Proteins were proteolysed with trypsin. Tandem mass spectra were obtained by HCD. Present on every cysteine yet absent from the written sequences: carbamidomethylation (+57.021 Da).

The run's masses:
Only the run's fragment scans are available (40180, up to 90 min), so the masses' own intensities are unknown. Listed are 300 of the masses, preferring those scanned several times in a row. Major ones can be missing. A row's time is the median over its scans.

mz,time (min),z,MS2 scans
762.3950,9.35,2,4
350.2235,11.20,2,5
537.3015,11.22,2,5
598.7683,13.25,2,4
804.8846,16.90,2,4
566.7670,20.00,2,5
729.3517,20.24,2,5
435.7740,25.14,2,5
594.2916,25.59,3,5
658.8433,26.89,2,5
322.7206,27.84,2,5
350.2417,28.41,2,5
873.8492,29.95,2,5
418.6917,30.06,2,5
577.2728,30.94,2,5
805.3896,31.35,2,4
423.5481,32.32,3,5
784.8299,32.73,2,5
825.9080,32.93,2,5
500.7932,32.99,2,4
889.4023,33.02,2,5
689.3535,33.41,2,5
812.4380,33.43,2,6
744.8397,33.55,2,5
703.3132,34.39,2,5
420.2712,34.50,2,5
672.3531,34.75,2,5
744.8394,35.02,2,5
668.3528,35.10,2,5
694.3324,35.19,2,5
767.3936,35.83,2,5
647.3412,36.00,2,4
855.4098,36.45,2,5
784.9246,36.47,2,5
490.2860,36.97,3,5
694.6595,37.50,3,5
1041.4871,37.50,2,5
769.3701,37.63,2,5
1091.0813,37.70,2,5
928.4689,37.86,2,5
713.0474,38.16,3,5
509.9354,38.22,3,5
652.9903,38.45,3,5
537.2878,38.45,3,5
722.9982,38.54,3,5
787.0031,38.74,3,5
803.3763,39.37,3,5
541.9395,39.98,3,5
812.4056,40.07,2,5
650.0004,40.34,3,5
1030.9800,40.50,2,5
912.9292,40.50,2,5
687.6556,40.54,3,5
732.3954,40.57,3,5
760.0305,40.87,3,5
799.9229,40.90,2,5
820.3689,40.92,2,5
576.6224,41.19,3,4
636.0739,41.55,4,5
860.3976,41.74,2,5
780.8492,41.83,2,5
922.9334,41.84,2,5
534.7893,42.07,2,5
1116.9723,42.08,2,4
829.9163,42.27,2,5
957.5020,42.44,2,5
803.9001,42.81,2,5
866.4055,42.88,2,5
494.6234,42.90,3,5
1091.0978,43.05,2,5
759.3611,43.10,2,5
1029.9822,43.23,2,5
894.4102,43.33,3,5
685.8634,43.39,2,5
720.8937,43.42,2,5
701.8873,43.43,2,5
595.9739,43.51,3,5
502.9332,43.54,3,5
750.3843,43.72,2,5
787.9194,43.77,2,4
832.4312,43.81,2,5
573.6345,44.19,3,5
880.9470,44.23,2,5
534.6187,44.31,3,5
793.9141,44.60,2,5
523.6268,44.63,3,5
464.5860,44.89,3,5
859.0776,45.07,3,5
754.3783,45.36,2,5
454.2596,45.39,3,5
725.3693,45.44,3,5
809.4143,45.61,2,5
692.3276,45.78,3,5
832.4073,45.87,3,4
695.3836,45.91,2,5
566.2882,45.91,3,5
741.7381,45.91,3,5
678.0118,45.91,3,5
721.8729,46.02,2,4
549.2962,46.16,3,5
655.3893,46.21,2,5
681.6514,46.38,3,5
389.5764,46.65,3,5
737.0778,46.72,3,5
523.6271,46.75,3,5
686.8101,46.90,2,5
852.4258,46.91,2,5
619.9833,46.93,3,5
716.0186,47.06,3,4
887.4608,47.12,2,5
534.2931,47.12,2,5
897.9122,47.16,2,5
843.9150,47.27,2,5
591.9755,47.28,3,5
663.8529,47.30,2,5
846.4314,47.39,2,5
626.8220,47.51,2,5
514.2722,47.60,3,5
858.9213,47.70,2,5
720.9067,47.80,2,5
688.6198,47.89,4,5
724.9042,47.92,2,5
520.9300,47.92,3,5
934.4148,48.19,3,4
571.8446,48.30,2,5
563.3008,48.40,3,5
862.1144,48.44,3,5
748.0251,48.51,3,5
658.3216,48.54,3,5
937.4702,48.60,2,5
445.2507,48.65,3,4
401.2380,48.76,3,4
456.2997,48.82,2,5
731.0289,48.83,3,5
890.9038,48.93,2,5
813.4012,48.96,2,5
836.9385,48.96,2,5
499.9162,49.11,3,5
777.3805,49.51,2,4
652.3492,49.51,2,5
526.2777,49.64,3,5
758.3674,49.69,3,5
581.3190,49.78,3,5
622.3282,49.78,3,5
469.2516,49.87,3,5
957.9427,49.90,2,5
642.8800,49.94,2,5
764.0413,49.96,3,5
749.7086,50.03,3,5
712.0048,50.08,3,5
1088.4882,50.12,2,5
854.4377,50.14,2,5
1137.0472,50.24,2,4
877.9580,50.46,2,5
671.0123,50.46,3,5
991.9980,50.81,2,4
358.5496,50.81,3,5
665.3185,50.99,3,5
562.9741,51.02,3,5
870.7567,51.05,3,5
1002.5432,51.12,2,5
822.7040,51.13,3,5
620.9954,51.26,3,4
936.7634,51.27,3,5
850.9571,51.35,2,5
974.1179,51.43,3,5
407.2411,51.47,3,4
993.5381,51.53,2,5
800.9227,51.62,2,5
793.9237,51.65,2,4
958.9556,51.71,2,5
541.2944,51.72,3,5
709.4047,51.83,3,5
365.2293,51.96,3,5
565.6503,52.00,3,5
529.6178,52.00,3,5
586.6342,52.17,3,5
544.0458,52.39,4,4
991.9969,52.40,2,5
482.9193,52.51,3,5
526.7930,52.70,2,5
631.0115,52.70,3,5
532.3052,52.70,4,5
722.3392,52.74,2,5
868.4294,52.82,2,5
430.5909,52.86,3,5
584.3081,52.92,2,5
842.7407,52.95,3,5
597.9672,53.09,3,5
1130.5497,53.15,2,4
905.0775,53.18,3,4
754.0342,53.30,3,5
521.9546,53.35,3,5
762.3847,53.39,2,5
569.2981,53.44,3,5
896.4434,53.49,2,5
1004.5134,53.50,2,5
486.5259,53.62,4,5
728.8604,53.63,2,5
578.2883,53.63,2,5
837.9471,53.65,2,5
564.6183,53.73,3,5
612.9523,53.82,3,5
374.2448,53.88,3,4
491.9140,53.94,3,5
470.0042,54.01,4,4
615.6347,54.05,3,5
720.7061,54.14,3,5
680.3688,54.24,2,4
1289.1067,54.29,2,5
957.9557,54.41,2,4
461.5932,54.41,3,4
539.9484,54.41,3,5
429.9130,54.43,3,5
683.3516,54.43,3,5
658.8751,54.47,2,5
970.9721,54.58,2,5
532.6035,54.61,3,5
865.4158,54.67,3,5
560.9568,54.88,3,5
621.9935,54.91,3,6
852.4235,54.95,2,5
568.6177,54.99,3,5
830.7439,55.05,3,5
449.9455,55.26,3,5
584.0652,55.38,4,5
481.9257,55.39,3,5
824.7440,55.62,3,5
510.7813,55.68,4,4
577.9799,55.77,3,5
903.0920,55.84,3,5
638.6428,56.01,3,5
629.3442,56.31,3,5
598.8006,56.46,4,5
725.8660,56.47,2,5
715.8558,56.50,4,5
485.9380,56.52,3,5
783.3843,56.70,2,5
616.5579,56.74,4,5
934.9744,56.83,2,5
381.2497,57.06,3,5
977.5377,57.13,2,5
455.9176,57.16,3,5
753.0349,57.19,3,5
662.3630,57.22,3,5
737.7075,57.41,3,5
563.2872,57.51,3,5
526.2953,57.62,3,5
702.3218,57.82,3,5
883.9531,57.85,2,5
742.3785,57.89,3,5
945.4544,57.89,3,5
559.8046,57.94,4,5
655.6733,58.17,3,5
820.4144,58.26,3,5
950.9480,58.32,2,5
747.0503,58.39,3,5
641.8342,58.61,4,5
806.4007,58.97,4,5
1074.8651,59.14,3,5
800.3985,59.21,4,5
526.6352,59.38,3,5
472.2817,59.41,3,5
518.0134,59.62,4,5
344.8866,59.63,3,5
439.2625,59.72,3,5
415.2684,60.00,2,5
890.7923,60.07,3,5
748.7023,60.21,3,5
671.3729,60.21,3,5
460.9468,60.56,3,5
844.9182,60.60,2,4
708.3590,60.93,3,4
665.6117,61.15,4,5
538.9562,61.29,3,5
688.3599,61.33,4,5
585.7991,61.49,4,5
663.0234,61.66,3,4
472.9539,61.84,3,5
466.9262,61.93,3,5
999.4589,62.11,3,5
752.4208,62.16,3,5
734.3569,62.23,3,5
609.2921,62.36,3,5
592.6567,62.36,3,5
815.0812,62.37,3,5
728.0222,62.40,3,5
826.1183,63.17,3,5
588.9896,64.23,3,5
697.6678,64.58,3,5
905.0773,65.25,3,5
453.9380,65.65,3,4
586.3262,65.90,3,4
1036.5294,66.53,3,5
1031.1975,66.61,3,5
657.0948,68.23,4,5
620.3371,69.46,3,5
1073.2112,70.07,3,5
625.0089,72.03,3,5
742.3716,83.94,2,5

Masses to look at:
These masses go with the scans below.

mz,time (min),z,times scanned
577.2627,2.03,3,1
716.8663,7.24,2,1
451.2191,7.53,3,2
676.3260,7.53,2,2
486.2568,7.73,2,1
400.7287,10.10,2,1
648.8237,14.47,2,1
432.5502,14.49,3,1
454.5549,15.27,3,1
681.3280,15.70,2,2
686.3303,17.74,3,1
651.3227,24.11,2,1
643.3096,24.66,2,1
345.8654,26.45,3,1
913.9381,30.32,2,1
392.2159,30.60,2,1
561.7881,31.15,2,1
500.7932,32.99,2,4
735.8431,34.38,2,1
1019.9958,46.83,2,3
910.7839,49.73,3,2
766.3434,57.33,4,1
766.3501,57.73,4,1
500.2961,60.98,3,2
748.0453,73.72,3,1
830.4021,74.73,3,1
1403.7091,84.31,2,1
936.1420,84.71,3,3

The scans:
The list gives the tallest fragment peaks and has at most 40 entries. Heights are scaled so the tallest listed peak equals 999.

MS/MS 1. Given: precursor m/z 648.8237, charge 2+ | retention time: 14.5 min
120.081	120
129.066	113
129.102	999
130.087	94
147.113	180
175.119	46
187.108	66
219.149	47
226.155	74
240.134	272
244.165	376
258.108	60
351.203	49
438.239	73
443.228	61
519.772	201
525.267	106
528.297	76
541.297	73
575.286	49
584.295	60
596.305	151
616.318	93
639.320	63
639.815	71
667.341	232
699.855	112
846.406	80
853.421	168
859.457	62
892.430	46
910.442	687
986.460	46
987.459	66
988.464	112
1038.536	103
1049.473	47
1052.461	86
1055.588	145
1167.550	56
Assigned peaks:
147.11	y1 +K
351.20	y3 +GF
438.24	y4 +S
525.27	y5 +S
596.31	y6 +A
667.34	y7 +A
853.42	y8 +W
910.44	y9 +G
1038.54	y10 +K
519.77	y10²⁺
584.30	y11²⁺ +E
129.07	b2 +GA
258.11	b3 +E
443.23	b5 +KG
129.10	y1-H2O
130.09	y1-NH3
892.43	y9-H2O
575.29	y11-H2O²⁺
639.32	p-H2O²⁺
639.82	p-NH3²⁺
120.08	imm F
First choice: GAEKGWAASSGFK selected as M+1
Chance of being right: 99%

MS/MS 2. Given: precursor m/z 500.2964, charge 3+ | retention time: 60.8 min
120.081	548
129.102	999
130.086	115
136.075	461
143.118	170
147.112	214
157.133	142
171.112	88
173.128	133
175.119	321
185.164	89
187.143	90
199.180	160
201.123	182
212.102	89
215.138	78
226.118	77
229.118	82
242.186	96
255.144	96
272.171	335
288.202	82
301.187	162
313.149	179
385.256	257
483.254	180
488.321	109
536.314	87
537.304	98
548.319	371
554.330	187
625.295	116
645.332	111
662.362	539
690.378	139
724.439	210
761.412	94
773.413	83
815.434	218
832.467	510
Assigned peaks:
175.12	y1 +R
272.17	y2 +P
385.26	y3 +L
548.32	y4 +Y
662.36	y5 +N
832.47	y7 +GL
242.19	b2 +KI
554.33	b5 +PNT
724.44	b7 +LG
255.14	y2-NH3
645.33	y5-NH3
815.43	y7-NH3
536.31	b5-H2O
537.30	b5-NH3
143.12	internal LG-CO
171.11	internal LG
187.14	internal TL-CO
212.10	internal PN
215.14	internal TL
313.15	internal PNT
483.25	internal PNTLG
136.08	imm Y
First choice: KIPNTLGLNYLPR
Chance of being right: 99%

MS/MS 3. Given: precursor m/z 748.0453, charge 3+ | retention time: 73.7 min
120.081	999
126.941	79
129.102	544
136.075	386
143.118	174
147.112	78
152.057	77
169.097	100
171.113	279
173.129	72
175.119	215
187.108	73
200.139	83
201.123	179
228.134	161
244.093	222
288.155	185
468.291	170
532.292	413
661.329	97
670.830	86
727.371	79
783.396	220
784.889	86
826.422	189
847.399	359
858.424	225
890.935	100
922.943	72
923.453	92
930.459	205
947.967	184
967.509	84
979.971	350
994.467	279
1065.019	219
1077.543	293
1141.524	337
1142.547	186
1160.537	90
Assigned peaks:
175.12	y1 +R
532.29	y4 +PLM(+15.99)
661.33	y5 +E
847.40	y7 +GE
994.47	y8 +F
1141.52	y9 +F
670.83	y11²⁺ +AK
727.37	y12²⁺ +L
784.89	y13²⁺ +D
858.42	y14²⁺ +F
922.94	y15²⁺ +E
979.97	y16²⁺ +N
1065.02	y18²⁺ +GI
171.11	b2 +LG
468.29	y4-CH4SO
783.40	y7-CH4SO
930.46	y8-CH4SO
826.42	y14-CH4SO²⁺
947.97	y16-CH4SO²⁺
143.12	a2
200.14	internal AK
228.13	internal IN
244.09	internal NE
120.08	imm F
923.45	y15²⁺ iso1
First choice: LGINEFDLAKFFGEEPLM(+15.99)R
Chance of being right: 99%

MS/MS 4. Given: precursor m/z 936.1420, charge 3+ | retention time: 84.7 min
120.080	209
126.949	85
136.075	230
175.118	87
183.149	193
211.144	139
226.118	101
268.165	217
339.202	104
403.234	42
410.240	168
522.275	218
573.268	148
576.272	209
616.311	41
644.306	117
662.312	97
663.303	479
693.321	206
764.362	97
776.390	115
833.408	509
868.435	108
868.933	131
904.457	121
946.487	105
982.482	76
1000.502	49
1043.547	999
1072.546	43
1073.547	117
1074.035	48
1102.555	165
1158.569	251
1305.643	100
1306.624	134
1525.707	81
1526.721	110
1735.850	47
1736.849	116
Assigned peaks:
175.12	y1 +R
576.27	y5
663.30	y6 +S
776.39	y7 +L
833.41	y8 +G
946.49	y9 +L
1043.55	y10 +P
522.28	y10²⁺
1158.57	y11 +D
1305.64	y12 +F
1525.71	y14 +GY
1735.85	y16 +PL
868.44	y16²⁺
662.31	b7
1000.50	b11
644.31	b7-H2O
982.48	b11-H2O
183.15	internal LP-CO
211.14	internal LP
226.12	internal PGA
268.17	internal LPG
339.20	internal LPGA
410.24	internal PGAIA
693.32	internal PLGYFD
120.08	imm F
136.08	imm Y
868.93	y16²⁺ iso1
1526.72	y14 iso1
First choice: AFDGASLPGAIAPLGYFDPLGLSGSQER
Chance of being right: 90%

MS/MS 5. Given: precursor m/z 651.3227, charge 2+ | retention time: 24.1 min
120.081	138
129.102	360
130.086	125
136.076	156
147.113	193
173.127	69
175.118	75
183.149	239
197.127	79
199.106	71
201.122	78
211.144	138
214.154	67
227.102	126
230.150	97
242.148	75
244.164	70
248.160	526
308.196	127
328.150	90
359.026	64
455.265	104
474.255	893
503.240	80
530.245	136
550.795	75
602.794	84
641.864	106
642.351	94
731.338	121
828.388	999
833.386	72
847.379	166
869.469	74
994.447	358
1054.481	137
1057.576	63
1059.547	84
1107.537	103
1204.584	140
Assigned peaks:
147.11	y1 +K
248.16	y2 +T
474.26	y4 +PE
847.38	y8
994.45	y9 +F
1107.54	y10 +I
1204.58	y11 +P
602.79	y11²⁺
308.20	b3 +PPI
455.27	b4 +F
828.39	b8
1054.48	b10 +PE
129.10	y1-H2O
130.09	y1-NH3
230.15	y2-H2O
183.15	internal PI-CO
199.11	internal PE-CO
211.14	internal PI
227.10	internal PE
328.15	internal PET
120.08	imm F
First choice: PPIFSGNDPETK
Chance of being right: 99%

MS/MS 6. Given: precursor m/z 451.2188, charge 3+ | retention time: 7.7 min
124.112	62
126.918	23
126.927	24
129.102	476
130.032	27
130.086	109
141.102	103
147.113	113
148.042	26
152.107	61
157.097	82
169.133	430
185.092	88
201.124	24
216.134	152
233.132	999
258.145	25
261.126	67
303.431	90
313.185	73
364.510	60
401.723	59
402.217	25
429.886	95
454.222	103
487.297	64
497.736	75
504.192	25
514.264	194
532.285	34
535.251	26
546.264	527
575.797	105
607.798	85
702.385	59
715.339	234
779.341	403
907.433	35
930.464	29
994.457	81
Assigned peaks:
147.11	y1 +K
535.25	y4 +CVE
779.34	y6 +PM(+15.99)
907.43	y7 +K
454.22	y7²⁺
994.46	y8 +S
497.74	y8²⁺
546.26	y9²⁺ +P
364.51	y9³⁺
261.13	b2 +M(+15.99)I
129.10	y1-H2O
130.09	y1-NH3
258.15	y2-H2O
715.34	y6-CH4SO
930.46	y8-CH4SO
514.26	y9-CH4SO²⁺
233.13	a2
429.89	p-CH4SO³⁺
157.10	internal PS-CO
185.09	internal PS
216.13	internal SK
313.19	internal PSK
504.19	internal PM(+15.99)CV
First choice: M(+15.99)IPSKPM(+15.99)CVEK
Chance of being right: 99%

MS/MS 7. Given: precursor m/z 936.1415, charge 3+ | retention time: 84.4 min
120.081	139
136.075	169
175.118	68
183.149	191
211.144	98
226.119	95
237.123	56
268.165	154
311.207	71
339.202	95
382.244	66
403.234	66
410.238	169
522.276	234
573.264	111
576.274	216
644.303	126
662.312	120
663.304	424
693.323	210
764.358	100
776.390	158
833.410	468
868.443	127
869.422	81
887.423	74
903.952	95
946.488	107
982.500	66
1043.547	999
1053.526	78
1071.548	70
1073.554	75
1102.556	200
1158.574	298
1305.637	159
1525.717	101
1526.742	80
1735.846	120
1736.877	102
The same precursor as scan 4 and at about the same time. Shared peaks include scan 4's y9, y10, y10²⁺, y11, y12, y14, y16 and y16²⁺.
Assigned peaks:
175.12	y1 +R
576.27	y5
663.30	y6 +S
776.39	y7 +L
833.41	y8 +G
946.49	y9 +L
1043.55	y10 +P
522.28	y10²⁺
1158.57	y11 +D
1305.64	y12 +F
1525.72	y14 +GY
1735.85	y16 +PL
868.44	y16²⁺
903.95	y17²⁺ +A
662.31	b7
887.42	b10 +PGA
1071.55	b12 +IA
644.30	b7-H2O
869.42	b10-H2O
982.50	b11-H2O
1053.53	b12-H2O
183.15	internal LP-CO
211.14	internal LP
226.12	internal PGA
268.17	internal LPG
339.20	internal LPGA
410.24	internal PGAIA
693.32	internal PLGYFD
120.08	imm F
136.08	imm Y
First choice: AFDGASLPGAIAPLGYFDPLGLSGSQER
Chance of being right: 99%

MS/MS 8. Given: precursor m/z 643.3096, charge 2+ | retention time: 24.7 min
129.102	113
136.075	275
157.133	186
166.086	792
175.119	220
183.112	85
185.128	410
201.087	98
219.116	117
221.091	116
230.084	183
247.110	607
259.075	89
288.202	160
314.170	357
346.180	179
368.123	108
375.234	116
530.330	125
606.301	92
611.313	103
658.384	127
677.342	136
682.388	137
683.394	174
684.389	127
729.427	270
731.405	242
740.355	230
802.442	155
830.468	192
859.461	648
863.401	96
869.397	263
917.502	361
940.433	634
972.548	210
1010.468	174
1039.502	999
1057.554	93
Assigned peaks:
175.12	y1 +R
375.23	y3 +IS
740.36	y6 +SYD
869.40	y7 +E
940.43	y8 +A
1039.50	y9 +V
247.11	b2 +VM(+15.99)
346.18	b3 +V
183.11	b2-CH4SO
219.12	a2
136.08	imm Y
First choice: VM(+15.99)VAESYDISR
Chance of being right: 99%
Probable co-eluting peptide: EM(+15.99)FGEATIGCR [z=2] - y5 606.30, y6 677.34, y8 863.40, y9 1010.47

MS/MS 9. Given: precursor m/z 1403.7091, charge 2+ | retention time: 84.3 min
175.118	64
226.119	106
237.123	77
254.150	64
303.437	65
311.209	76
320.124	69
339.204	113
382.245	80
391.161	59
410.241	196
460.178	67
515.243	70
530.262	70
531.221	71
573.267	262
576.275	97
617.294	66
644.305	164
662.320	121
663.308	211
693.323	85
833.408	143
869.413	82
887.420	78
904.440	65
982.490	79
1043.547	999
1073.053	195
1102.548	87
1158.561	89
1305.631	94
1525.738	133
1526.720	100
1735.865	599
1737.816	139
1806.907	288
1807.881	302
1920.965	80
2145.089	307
Same neutral mass as scan 4, at another charge and at about the same time. Recurring here: scan 4's y5, y6, y8, y10, y11, y12, y14 and y16.
Assigned peaks:
175.12	y1 +R
576.28	y5
663.31	y6 +S
833.41	y8 +GL
1043.55	y10 +PL
1158.56	y11 +D
1305.63	y12 +F
1525.74	y14 +GY
1735.87	y16 +PL
1806.91	y17 +A
2145.09	y21
1073.05	y21²⁺
391.16	b4
662.32	b7 +ASL
887.42	b10 +PGA
531.22	b6-H2O
644.31	b7-H2O
869.41	b10-H2O
982.49	b11-H2O
226.12	internal PGA
320.12	internal FDG
339.20	internal LPGA
410.24	internal PGAIA
693.32	internal PLGYFD
First choice: AFDGASLPGAIAPLGYFDPLGLSGSQER
Chance of being right: 90%

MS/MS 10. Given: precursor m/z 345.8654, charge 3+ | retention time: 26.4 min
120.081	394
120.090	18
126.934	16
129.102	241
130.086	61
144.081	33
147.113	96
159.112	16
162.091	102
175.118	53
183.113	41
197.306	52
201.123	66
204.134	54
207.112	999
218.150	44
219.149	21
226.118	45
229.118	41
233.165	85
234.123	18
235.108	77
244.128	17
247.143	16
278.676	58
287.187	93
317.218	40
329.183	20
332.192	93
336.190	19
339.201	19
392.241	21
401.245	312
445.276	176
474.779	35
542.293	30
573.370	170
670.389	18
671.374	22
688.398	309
Assigned peaks:
147.11	y1 +K
218.15	y2 +A
332.19	y3 +N
445.28	y4 +L
573.37	y5 +K
287.19	y5²⁺
688.40	y6 +D
401.25	y7²⁺ +L
474.78	y8²⁺ +F
235.11	b2 +SF
129.10	y1-H2O
130.09	y1-NH3
201.12	y2-NH3
278.68	y5-NH3²⁺
670.39	y6-H2O
671.37	y6-NH3
336.19	y6-NH3²⁺
392.24	y7-H2O²⁺
207.11	a2
229.12	internal LD
244.13	internal DK
120.08	imm F
First choice: SFLDKLNAK
Chance of being right: 99%

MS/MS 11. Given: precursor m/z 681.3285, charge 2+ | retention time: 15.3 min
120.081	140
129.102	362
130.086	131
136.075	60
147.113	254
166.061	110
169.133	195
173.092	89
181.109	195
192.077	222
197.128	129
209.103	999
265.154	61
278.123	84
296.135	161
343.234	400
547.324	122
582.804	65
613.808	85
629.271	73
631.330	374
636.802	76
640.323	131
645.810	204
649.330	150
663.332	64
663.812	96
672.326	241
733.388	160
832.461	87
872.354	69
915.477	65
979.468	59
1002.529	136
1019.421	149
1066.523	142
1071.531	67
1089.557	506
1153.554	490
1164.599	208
Assigned peaks:
147.11	y1 +K
343.23	y3 +PV
547.32	y5 +GF
733.39	y7 +GE
832.46	y8 +V
1066.52	y10 +SM(+15.99)
1153.55	y11 +S
645.81	y12²⁺ +H
209.10	b2 +AH
296.14	b3 +S
629.27	b6 +SM(+15.99)V
872.35	b9 +GEG
1019.42	b10 +F
129.10	y1-H2O
130.09	y1-NH3
1002.53	y10-CH4SO
1089.56	y11-CH4SO
613.81	y12-CH4SO²⁺
636.80	y12-H2O²⁺
278.12	b3-H2O
181.11	a2
649.33	p-CH4SO²⁺
672.33	p-H2O²⁺
169.13	internal PV-CO
197.13	internal PV
120.08	imm F
First choice: AHSSM(+15.99)VGEGFPVK
Chance of being right: 99%

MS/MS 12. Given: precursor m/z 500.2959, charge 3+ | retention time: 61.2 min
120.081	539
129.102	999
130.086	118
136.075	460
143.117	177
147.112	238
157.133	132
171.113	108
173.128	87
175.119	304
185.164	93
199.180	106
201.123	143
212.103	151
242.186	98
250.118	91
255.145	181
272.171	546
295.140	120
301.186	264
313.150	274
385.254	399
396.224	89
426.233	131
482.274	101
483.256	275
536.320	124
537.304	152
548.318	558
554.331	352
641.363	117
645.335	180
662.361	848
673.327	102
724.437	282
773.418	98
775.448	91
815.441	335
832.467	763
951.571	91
The same precursor as scan 2 and at about the same time. The peaks in common include scan 2's b5, b7, y1, y2, y3, y4, y5 and y7.
Assigned peaks:
175.12	y1 +R
272.17	y2 +P
385.25	y3 +L
548.32	y4 +Y
662.36	y5 +N
775.45	y6 +L
832.47	y7 +G
242.19	b2 +KI
554.33	b5 +PNT
724.44	b7 +LG
951.57	b9 +LN
255.15	y2-NH3
645.34	y5-NH3
815.44	y7-NH3
536.32	b5-H2O
537.30	b5-NH3
143.12	internal LG-CO
171.11	internal LG
212.10	internal PN
295.14	internal PNT-H2O
313.15	internal PNT
426.23	internal IPNT
483.26	internal PNTLG
136.08	imm Y
First choice: KIPNTLGLNYLPR
Chance of being right: 99%

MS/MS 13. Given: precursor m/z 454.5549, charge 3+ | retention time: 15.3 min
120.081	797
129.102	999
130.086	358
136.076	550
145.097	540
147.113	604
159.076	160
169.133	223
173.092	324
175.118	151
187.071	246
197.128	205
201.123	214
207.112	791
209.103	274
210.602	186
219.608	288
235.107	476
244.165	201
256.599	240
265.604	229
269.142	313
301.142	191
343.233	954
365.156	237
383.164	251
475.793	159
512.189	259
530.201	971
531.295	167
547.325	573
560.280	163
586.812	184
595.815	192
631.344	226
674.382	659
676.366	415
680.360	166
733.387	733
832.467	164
The same neutral mass as scan 11, in a different charge state and at about the same time. Shared peaks include that scan's b2, y1, y3, y5 and y7.
Assigned peaks:
147.11	y1 +K
343.23	y3 +PV
547.33	y5 +GF
676.37	y6 +E
733.39	y7 +G
209.10	b2 +AH
383.16	b4 +SS
530.20	b5 +M(+15.99)
265.60	b5²⁺
129.10	y1-H2O
130.09	y1-NH3
365.16	b4-H2O
512.19	b5-H2O
256.60	b5-H2O²⁺
159.08	internal GE-CO
169.13	internal PV-CO
187.07	internal GE
197.13	internal PV
120.08	imm F
First choice: AHSSM(+15.99)VGEGFPVK
Chance of being right: 99%

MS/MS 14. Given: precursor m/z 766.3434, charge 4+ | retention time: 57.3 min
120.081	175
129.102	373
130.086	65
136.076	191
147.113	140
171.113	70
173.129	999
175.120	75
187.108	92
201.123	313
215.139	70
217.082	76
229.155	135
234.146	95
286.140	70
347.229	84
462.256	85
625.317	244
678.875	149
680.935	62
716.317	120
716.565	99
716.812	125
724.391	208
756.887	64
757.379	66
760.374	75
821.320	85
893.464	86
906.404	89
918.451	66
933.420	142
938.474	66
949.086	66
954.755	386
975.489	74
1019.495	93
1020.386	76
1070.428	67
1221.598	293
Assigned peaks:
147.11	y1 +K
234.15	y2 +S
347.23	y3 +L
462.26	y4 +D
625.32	y5 +Y
724.39	y6 +V
938.47	y8 +DV
1221.60	y11 +PAD
954.76	y25³⁺
716.32	y25⁴⁺
201.12	b2 +SL
129.10	y1-H2O
130.09	y1-NH3
173.13	a2
217.08	internal DT
120.08	imm F
136.08	imm Y
716.57	y25⁴⁺ iso1
716.81	y25⁴⁺ iso2
First choice: SLPGKDGCDTNNCM(+15.99)FKPADDVVYDLSK
Chance of being right: 90%

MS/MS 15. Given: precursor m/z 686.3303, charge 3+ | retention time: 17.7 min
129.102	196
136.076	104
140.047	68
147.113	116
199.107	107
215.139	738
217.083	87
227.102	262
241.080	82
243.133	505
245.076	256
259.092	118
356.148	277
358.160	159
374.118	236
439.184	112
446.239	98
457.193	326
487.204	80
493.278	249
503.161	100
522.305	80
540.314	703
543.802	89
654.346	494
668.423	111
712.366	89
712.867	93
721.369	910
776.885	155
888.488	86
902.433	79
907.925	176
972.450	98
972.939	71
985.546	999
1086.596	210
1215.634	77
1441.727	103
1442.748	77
Assigned peaks:
147.11	y1 +K
540.31	y5
888.49	y8 +GYK
985.55	y9 +P
493.28	y9²⁺
1086.60	y10 +T
543.80	y10²⁺
1215.63	y11 +E
1441.73	y13 +PE
721.37	y13²⁺
907.93	y16²⁺ +DEE
972.45	y17²⁺ +E
243.13	b2 +IE
358.16	b3 +D
487.20	b4 +E
129.10	y1-H2O
712.37	y13-H2O²⁺
776.89	y14-H2O²⁺
215.14	a2
199.11	internal TP
217.08	internal ED-CO
227.10	internal EP
241.08	internal EE-H2O
245.08	internal ED
259.09	internal EE
356.15	internal EEP
374.12	internal EDE
446.24	internal PGYK
457.19	internal PEET
503.16	internal EDEE
136.08	imm Y
712.87	y13-H2O²⁺ iso1
First choice: IEDEEPEETPGYKPPAQK
Chance of being right: 99%

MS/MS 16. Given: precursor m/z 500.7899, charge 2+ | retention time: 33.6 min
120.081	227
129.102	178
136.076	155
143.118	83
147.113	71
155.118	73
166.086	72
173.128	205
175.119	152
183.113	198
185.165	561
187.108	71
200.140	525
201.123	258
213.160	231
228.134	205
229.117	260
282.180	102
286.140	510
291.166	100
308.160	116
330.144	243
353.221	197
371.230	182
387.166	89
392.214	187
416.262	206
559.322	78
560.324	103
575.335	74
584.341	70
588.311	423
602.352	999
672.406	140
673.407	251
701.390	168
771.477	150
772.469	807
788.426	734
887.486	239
Assigned peaks:
147.11	y1 +K
291.17	y3 +SG
392.21	y4 +T
602.35	y6 +PL
887.49	y9 +DGL
229.12	b2 +LD
286.14	b3 +G
129.10	y1-H2O
187.11	y2-NH3
584.34	y6-H2O
201.12	a2
First choice: LDGLPLTSGK
Chance of being right: 99%

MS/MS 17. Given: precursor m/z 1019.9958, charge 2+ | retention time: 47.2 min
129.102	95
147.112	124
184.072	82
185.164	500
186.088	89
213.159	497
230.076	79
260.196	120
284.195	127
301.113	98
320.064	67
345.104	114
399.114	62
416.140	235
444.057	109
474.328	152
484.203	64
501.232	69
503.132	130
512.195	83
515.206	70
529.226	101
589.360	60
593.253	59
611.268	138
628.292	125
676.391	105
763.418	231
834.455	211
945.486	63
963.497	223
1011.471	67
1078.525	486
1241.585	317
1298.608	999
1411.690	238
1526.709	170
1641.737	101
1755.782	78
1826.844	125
Assigned peaks:
147.11	y1 +K
260.20	y2 +L
474.33	y4 +TL
676.39	y6 +SD
763.42	y7 +S
834.46	y8 +A
963.50	y9 +E
1078.53	y10 +D
1241.59	y11 +Y
1298.61	y12 +G
1411.69	y13 +L
1526.71	y14 +D
1641.74	y15 +D
1755.78	y16 +N
213.16	b2 +IV
284.20	b3 +A
628.29	b6 +NDD
129.10	y1-H2O
945.49	y9-H2O
611.27	b6-NH3
185.16	a2
1011.47	p-NH3²⁺
186.09	internal AN
230.08	internal ND
301.11	internal AND
345.10	internal NDD
416.14	internal ANDD
First choice: IVANDDLGYDEASSDTLLK
Chance of being right: 99%

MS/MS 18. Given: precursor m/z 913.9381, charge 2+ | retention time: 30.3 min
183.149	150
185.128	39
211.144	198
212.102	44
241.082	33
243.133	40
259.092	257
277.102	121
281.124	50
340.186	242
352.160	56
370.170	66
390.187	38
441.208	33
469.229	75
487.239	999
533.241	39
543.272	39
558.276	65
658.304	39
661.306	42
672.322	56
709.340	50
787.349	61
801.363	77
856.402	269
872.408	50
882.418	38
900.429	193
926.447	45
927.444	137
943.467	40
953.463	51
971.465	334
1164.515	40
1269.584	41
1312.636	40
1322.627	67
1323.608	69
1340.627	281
Assigned peaks:
277.10	y2 +EE
390.19	y3 +L
487.24	y4 +P
558.28	y5 +A
856.40	y8 +PNS
927.44	y9 +A
185.13	b2 +LA
672.32	b6
801.36	b7 +E
900.43	b8 +V
971.47	b9 +A
1269.58	b12 +PNS
1340.63	b13 +A
259.09	y2-H2O
469.23	y4-H2O
882.42	b8-H2O
953.46	b9-H2O
1322.63	b13-H2O
1323.61	b13-NH3
943.47	a9
1312.64	a13
183.15	internal PL-CO
211.14	internal PL
212.10	internal PN
243.13	internal LE
340.19	internal PLE
370.17	internal APNS
First choice: LAEDKDEVAPNSAPLEE
Chance of being right: 99%

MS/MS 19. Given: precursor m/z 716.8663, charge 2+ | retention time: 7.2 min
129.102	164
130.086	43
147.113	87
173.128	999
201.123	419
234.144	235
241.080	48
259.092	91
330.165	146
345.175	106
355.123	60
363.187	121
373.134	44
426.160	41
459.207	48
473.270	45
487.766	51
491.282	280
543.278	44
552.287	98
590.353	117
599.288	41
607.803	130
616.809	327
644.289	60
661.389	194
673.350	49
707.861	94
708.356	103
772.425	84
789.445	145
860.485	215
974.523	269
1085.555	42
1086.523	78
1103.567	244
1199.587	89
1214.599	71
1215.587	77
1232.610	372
Assigned peaks:
147.11	y1 +K
234.14	y2 +S
363.19	y3 +E
491.28	y4 +K
590.35	y5 +V
661.39	y6 +A
789.45	y7 +Q
860.49	y8 +A
974.52	y9 +N
487.77	y9²⁺
1103.57	y10 +E
552.29	y10²⁺
1232.61	y11 +E
616.81	y11²⁺
673.35	y12²⁺ +I
201.12	b2 +SI
330.17	b3 +E
459.21	b4 +E
644.29	b6 +NA
1199.59	b11
129.10	y1-H2O
130.09	y1-NH3
345.18	y3-H2O
473.27	y4-H2O
772.43	y7-NH3
1085.56	y10-H2O
543.28	y10-H2O²⁺
1214.60	y11-H2O
1215.59	y11-NH3
607.80	y11-H2O²⁺
173.13	a2
707.86	p-H2O²⁺
708.36	p-NH3²⁺
241.08	internal EE-H2O
259.09	internal EE
355.12	internal EEN-H2O
373.13	internal EEN
First choice: SIEENAQAVKESK
Chance of being right: 99%

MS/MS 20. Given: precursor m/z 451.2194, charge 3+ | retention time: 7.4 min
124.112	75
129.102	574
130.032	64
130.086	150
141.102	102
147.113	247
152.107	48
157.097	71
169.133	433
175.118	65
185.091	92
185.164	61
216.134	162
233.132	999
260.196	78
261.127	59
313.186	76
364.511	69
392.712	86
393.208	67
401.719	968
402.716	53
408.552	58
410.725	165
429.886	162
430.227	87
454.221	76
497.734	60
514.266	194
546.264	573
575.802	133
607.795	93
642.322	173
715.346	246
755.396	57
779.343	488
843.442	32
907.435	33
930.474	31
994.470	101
Same precursor as scan 6 and at about the same time. Shared peaks include scan 6's y1, y6, y7, y7²⁺, y8, y8²⁺, y9²⁺ and y9³⁺.
Assigned peaks:
147.11	y1 +K
779.34	y6
907.44	y7 +K
454.22	y7²⁺
994.47	y8 +S
497.73	y8²⁺
546.26	y9²⁺ +P
364.51	y9³⁺
261.13	b2 +M(+15.99)I
129.10	y1-H2O
130.09	y1-NH3
715.35	y6-CH4SO
843.44	y7-CH4SO
930.47	y8-CH4SO
514.27	y9-CH4SO²⁺
233.13	a2
429.89	p-CH4SO³⁺
313.19	internal PSK
First choice: M(+15.99)IPSKPM(+15.99)CVEK
Chance of being right: 99%

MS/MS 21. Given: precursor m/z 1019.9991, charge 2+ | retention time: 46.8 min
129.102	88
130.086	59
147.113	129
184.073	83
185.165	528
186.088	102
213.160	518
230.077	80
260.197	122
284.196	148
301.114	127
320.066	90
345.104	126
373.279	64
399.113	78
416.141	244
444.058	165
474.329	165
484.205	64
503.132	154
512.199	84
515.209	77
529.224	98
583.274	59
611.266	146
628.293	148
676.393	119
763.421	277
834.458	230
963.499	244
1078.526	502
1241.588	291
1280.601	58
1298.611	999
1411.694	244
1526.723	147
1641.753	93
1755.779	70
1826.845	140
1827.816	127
Same precursor as scan 17 and at about the same time. The peaks in common include that scan's y9, y10, y11, y12, y13, y14, y15 and y16.
Assigned peaks:
147.11	y1 +K
260.20	y2 +L
373.28	y3 +L
474.33	y4 +T
676.39	y6 +SD
763.42	y7 +S
834.46	y8 +A
963.50	y9 +E
1078.53	y10 +D
1241.59	y11 +Y
1298.61	y12 +G
1411.69	y13 +L
1526.72	y14 +D
1641.75	y15 +D
1755.78	y16 +N
1826.85	y17 +A
213.16	b2 +IV
284.20	b3 +A
628.29	b6 +NDD
129.10	y1-H2O
130.09	y1-NH3
1280.60	y12-H2O
611.27	b6-NH3
185.17	a2
186.09	internal AN
230.08	internal ND
301.11	internal AND
345.10	internal NDD
416.14	internal ANDD
First choice: IVANDDLGYDEASSDTLLK
Chance of being right: 99%

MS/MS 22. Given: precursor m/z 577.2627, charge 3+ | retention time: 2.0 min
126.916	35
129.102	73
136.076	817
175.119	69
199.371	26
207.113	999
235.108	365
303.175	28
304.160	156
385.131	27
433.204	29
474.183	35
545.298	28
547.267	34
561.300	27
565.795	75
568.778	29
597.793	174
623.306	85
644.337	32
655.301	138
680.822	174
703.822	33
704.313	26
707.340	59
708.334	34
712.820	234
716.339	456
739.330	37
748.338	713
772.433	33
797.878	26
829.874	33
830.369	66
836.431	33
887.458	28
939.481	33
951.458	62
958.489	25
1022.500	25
Assigned peaks:
175.12	y1 +R
304.16	y2 +E
433.20	y3 +E
561.30	y4 +K
708.33	y5 +M(+15.99)
836.43	y6 +K
951.46	y7 +D
1022.50	y8 +A
547.27	y9²⁺ +A
597.79	y10²⁺ +T
655.30	y11²⁺ +D
712.82	y12²⁺ +D
748.34	y13²⁺ +A
829.87	y14²⁺ +Y
235.11	b2 +AY
644.34	y5-CH4SO
772.43	y6-CH4SO
887.46	y7-CH4SO
565.80	y10-CH4SO²⁺
623.31	y11-CH4SO²⁺
680.82	y12-CH4SO²⁺
703.82	y12-H2O²⁺
704.31	y12-NH3²⁺
716.34	y13-CH4SO²⁺
739.33	y13-H2O²⁺
207.11	a2
136.08	imm Y
830.37	y14²⁺ iso1
First choice: AYADDTAADKM(+15.99)KEER
Chance of being right: 99%

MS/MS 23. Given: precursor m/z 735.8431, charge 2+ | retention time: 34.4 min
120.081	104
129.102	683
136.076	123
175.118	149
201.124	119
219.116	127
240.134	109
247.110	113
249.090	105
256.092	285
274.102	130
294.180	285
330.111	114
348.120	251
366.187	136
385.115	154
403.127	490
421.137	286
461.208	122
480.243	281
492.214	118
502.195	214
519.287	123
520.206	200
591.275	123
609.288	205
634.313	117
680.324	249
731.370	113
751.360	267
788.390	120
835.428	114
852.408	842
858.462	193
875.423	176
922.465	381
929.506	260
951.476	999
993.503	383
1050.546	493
Assigned peaks:
294.18	y2 +KF
480.24	y4 +GE
609.29	y5 +E
680.32	y6 +A
751.36	y7 +A
852.41	y8 +T
951.48	y9 +V
1050.55	y10 +V
274.10	b3 +DGT
421.14	b4 +M(+15.99)
520.21	b5 +V
591.28	y5-H2O
256.09	b3-H2O
403.13	b4-H2O
502.20	b5-H2O
492.21	a5
201.12	internal VT
219.12	internal M(+15.99)V-CO
247.11	internal M(+15.99)V
249.09	internal TM(+15.99)
120.08	imm F
First choice: DGTM(+15.99)VVTAAEGEKF
Chance of being right: 99%

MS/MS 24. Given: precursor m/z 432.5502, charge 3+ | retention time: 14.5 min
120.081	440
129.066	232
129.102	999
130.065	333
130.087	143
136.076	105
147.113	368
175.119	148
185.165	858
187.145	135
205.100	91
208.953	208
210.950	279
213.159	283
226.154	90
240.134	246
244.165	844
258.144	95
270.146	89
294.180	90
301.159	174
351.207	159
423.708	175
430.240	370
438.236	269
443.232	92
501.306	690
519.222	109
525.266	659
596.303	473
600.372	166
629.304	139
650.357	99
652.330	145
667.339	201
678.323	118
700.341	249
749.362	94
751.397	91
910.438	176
Assigned peaks:
147.11	y1 +K
294.18	y2 +F
351.21	y3 +G
438.24	y4 +S
525.27	y5 +S
596.30	y6 +A
667.34	y7 +A
910.44	y9 +GW
129.07	b2 +GA
629.30	b6
700.34	b7 +A
129.10	y1-H2O
130.09	y1-NH3
120.08	imm F
First choice: GAEKGWAASSGFK
Chance of being right: 99%

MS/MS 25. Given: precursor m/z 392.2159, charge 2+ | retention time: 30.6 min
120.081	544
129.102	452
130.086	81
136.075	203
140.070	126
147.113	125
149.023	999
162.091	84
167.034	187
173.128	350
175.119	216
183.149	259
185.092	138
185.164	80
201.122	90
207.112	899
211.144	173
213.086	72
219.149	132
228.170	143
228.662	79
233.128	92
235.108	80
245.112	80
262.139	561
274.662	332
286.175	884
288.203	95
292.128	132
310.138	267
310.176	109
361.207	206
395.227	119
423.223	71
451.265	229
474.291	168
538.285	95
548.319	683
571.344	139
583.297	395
Assigned peaks:
262.14	y2 +KD
361.21	y3 +V
474.29	y4 +L
571.34	y5 +P
286.18	y5²⁺
213.09	b2 +(-17.03)-QT
310.14	b3 +P
423.22	b4 +L
245.11	y2-NH3
292.13	b3-H2O
185.09	a2
395.23	a4
First choice: (-17.03)-QTPLVKD
Chance of being right: 99%

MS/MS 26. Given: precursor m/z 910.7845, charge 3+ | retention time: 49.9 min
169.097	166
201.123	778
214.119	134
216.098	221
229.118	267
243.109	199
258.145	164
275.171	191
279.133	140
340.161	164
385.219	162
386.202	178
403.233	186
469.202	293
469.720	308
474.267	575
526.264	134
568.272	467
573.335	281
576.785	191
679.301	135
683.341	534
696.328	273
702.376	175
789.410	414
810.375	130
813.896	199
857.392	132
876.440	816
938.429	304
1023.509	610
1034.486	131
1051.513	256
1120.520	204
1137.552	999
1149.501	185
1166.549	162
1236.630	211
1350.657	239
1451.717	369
Assigned peaks:
275.17	y2 +QK
403.23	y3 +Q
474.27	y4 +A
573.34	y5 +V
702.38	y6 +E
789.41	y7 +S
876.44	y8 +S
1023.51	y9 +F
1137.55	y10 +N
1236.63	y11 +V
1350.66	y12 +N
1451.72	y13 +T
229.12	b2 +DI
568.27	b6
1166.55	b11
258.15	y2-NH3
385.22	y3-H2O
386.20	y3-NH3
1120.52	y10-NH3
679.30	b7-H2O
201.12	a2
169.10	internal PA
214.12	internal NV
216.10	internal TN
243.11	internal QN
340.16	internal PAGN
469.20	internal PAGNE
First choice: DIPAGNEVQNQITNVNFSSEVAQQK
Chance of being right: 99%

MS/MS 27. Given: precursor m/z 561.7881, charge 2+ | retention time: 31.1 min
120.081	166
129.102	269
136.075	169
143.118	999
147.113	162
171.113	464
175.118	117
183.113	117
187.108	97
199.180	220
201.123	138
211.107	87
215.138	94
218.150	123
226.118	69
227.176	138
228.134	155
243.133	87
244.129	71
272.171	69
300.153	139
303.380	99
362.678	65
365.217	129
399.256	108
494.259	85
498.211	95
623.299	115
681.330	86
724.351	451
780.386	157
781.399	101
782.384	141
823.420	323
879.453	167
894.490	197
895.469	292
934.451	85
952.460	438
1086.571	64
Assigned peaks:
147.11	y1 +K
218.15	y2 +A
365.22	y3 +F
494.26	y4 +E
623.30	y5 +E
724.35	y6 +T
362.68	y6²⁺
823.42	y7 +V
952.46	y8 +E
171.11	b2 +GI
300.15	b3 +E
129.10	y1-H2O
201.12	y2-NH3
934.45	y8-H2O
143.12	a2
215.14	internal IE-CO
243.13	internal IE
120.08	imm F
First choice: GIEVTEEFAK
Chance of being right: 99%

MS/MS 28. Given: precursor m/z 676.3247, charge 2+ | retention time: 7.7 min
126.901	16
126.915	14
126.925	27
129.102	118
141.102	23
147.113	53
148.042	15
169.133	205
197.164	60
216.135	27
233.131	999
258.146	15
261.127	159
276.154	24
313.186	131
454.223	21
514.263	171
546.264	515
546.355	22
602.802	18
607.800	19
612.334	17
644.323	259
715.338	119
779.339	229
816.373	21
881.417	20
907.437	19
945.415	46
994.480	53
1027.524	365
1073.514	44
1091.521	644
The same neutral mass as scan 6, in a different charge state and at about the same time. Shared peaks include that scan's b2, y1, y6, y7, y7²⁺, y8 and y9²⁺.
Assigned peaks:
147.11	y1 +K
276.15	y2 +E
779.34	y6
907.44	y7 +K
454.22	y7²⁺
994.48	y8 +S
1091.52	y9 +P
546.26	y9²⁺
602.80	y10²⁺ +I
261.13	b2 +M(+15.99)I
129.10	y1-H2O
258.15	y2-H2O
1027.52	y9-CH4SO
1073.51	y9-H2O
514.26	y9-CH4SO²⁺
233.13	a2
644.32	p-CH4SO²⁺
216.14	internal SK
313.19	internal PSK
First choice: M(+15.99)IPSKPM(+15.99)CVEK
Chance of being right: 99%

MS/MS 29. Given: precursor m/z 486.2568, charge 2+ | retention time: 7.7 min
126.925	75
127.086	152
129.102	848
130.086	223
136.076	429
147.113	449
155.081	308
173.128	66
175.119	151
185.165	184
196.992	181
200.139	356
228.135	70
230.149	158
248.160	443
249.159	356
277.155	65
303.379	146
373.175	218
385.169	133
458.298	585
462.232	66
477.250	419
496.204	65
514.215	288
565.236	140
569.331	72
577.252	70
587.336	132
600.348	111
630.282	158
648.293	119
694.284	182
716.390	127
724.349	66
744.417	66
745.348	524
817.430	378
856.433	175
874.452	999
Assigned peaks:
147.11	y1 +K
248.16	y2 +T
458.30	y4 +PL
587.34	y5 +E
716.39	y6 +E
817.43	y7 +T
874.45	y8 +G
155.08	b2 +PG
385.17	b4 +TE
514.22	b5 +E
724.35	b7 +PL
129.10	y1-H2O
130.09	y1-NH3
230.15	y2-H2O
569.33	y5-H2O
856.43	y8-H2O
496.20	b5-H2O
127.09	a2
228.14	a3
477.25	p-H2O²⁺
First choice: PGTEEPLTK
Chance of being right: 50%
Also possible: PGTEEPITK, 50%

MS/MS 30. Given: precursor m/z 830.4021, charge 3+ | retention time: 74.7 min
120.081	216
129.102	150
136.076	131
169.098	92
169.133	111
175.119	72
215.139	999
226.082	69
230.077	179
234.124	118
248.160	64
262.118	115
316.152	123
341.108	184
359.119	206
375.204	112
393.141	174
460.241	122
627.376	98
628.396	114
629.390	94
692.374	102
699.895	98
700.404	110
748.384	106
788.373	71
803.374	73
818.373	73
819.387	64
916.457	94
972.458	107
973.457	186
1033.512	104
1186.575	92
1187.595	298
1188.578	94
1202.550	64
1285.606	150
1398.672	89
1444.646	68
Assigned peaks:
248.16	y2 +TK
460.24	y4 +PD
803.37	y7 +EVD
916.46	y8 +I
1187.60	y21²⁺
230.08	b2 +DN
393.14	b3 +Y
129.10	y1-H2O
316.15	internal EVS
136.08	imm Y
First choice: DNYVPEVSAIEQDIIEVDPDTK
Chance of being right: 90%

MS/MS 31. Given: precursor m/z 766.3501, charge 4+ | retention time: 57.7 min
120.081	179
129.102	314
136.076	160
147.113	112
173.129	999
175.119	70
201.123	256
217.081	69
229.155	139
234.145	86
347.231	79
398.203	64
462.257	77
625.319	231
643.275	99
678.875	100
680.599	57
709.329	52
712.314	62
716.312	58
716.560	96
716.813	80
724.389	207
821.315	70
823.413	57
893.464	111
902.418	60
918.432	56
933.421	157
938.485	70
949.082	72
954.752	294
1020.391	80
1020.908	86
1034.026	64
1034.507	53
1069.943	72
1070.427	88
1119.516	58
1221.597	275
The same precursor as scan 14 and at about the same time. Recurring here: that scan's y3, y4, y5, y6, y8, y11, y25³⁺ and y25⁴⁺.
Assigned peaks:
147.11	y1 +K
234.15	y2 +S
347.23	y3 +L
462.26	y4 +D
625.32	y5 +Y
724.39	y6 +V
938.49	y8 +DV
1221.60	y11 +PAD
902.42	y15²⁺
954.75	y25³⁺
716.31	y25⁴⁺
201.12	b2 +SL
129.10	y1-H2O
173.13	a2
217.08	internal DT
398.20	internal PGKD
120.08	imm F
136.08	imm Y
716.56	y25⁴⁺ iso1
716.81	y25⁴⁺ iso2
First choice: SLPGKDGCDTNNCM(+15.99)FKPADDVVYDLSK
Chance of being right: 90%

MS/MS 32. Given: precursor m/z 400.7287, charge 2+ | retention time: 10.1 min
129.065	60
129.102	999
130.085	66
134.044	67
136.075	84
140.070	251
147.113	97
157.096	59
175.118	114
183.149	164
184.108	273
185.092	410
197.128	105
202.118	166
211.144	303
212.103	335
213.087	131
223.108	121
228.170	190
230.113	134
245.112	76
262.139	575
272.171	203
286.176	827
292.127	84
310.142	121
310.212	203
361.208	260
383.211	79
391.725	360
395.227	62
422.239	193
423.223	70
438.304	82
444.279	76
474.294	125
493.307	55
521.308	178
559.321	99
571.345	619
Against scan 25, the neutral mass is about 17.03 Da heavier. The peaks in common include that scan's y2, y3, y4, y5 and y5²⁺. Shifted by that mass: that scan's b2 to 230.11.
Assigned peaks:
134.04	y1 +D
262.14	y2 +K
361.21	y3 +V
474.29	y4 +L
571.35	y5 +P
286.18	y5²⁺
230.11	b2 +QT
245.11	y2-NH3
212.10	b2-H2O
213.09	b2-NH3
310.14	b3-NH3
422.24	b4-H2O
423.22	b4-NH3
521.31	b5-H2O
202.12	a2
391.73	p-H2O²⁺
183.15	internal PL-CO
211.14	internal PL
228.17	internal VK
310.21	internal PLV
438.30	internal PLVK
First choice: QTPLVKD
Chance of being right: 99%

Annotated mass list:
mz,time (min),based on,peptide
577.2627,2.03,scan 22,AYADDTAADKM(+15.99)KEER
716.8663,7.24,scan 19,SIEENAQAVKESK
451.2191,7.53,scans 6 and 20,M(+15.99)IPSKPM(+15.99)CVEK
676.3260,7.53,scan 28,M(+15.99)IPSKPM(+15.99)CVEK
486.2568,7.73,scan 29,PGTEEPLTK (I or L uncertain)
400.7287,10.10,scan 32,QTPLVKD
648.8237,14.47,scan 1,GAEKGWAASSGFK selected as M+1
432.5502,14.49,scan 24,GAEKGWAASSGFK
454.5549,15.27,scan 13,AHSSM(+15.99)VGEGFPVK
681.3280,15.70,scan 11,AHSSM(+15.99)VGEGFPVK
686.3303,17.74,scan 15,IEDEEPEETPGYKPPAQK
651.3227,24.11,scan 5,PPIFSGNDPETK
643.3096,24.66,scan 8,VM(+15.99)VAESYDISR
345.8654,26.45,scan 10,SFLDKLNAK
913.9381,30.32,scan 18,LAEDKDEVAPNSAPLEE
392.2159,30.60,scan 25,(-17.03)-QTPLVKD
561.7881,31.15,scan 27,GIEVTEEFAK
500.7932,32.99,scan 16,LDGLPLTSGK
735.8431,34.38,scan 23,DGTM(+15.99)VVTAAEGEKF
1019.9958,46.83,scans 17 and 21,IVANDDLGYDEASSDTLLK
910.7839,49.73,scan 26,DIPAGNEVQNQITNVNFSSEVAQQK
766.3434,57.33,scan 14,SLPGKDGCDTNNCM(+15.99)FKPADDVVYDLSK
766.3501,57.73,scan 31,SLPGKDGCDTNNCM(+15.99)FKPADDVVYDLSK
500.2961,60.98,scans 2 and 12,KIPNTLGLNYLPR
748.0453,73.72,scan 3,LGINEFDLAKFFGEEPLM(+15.99)R
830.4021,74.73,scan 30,DNYVPEVSAIEQDIIEVDPDTK
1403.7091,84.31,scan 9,AFDGASLPGAIAPLGYFDPLGLSGSQER
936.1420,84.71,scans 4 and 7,AFDGASLPGAIAPLGYFDPLGLSGSQER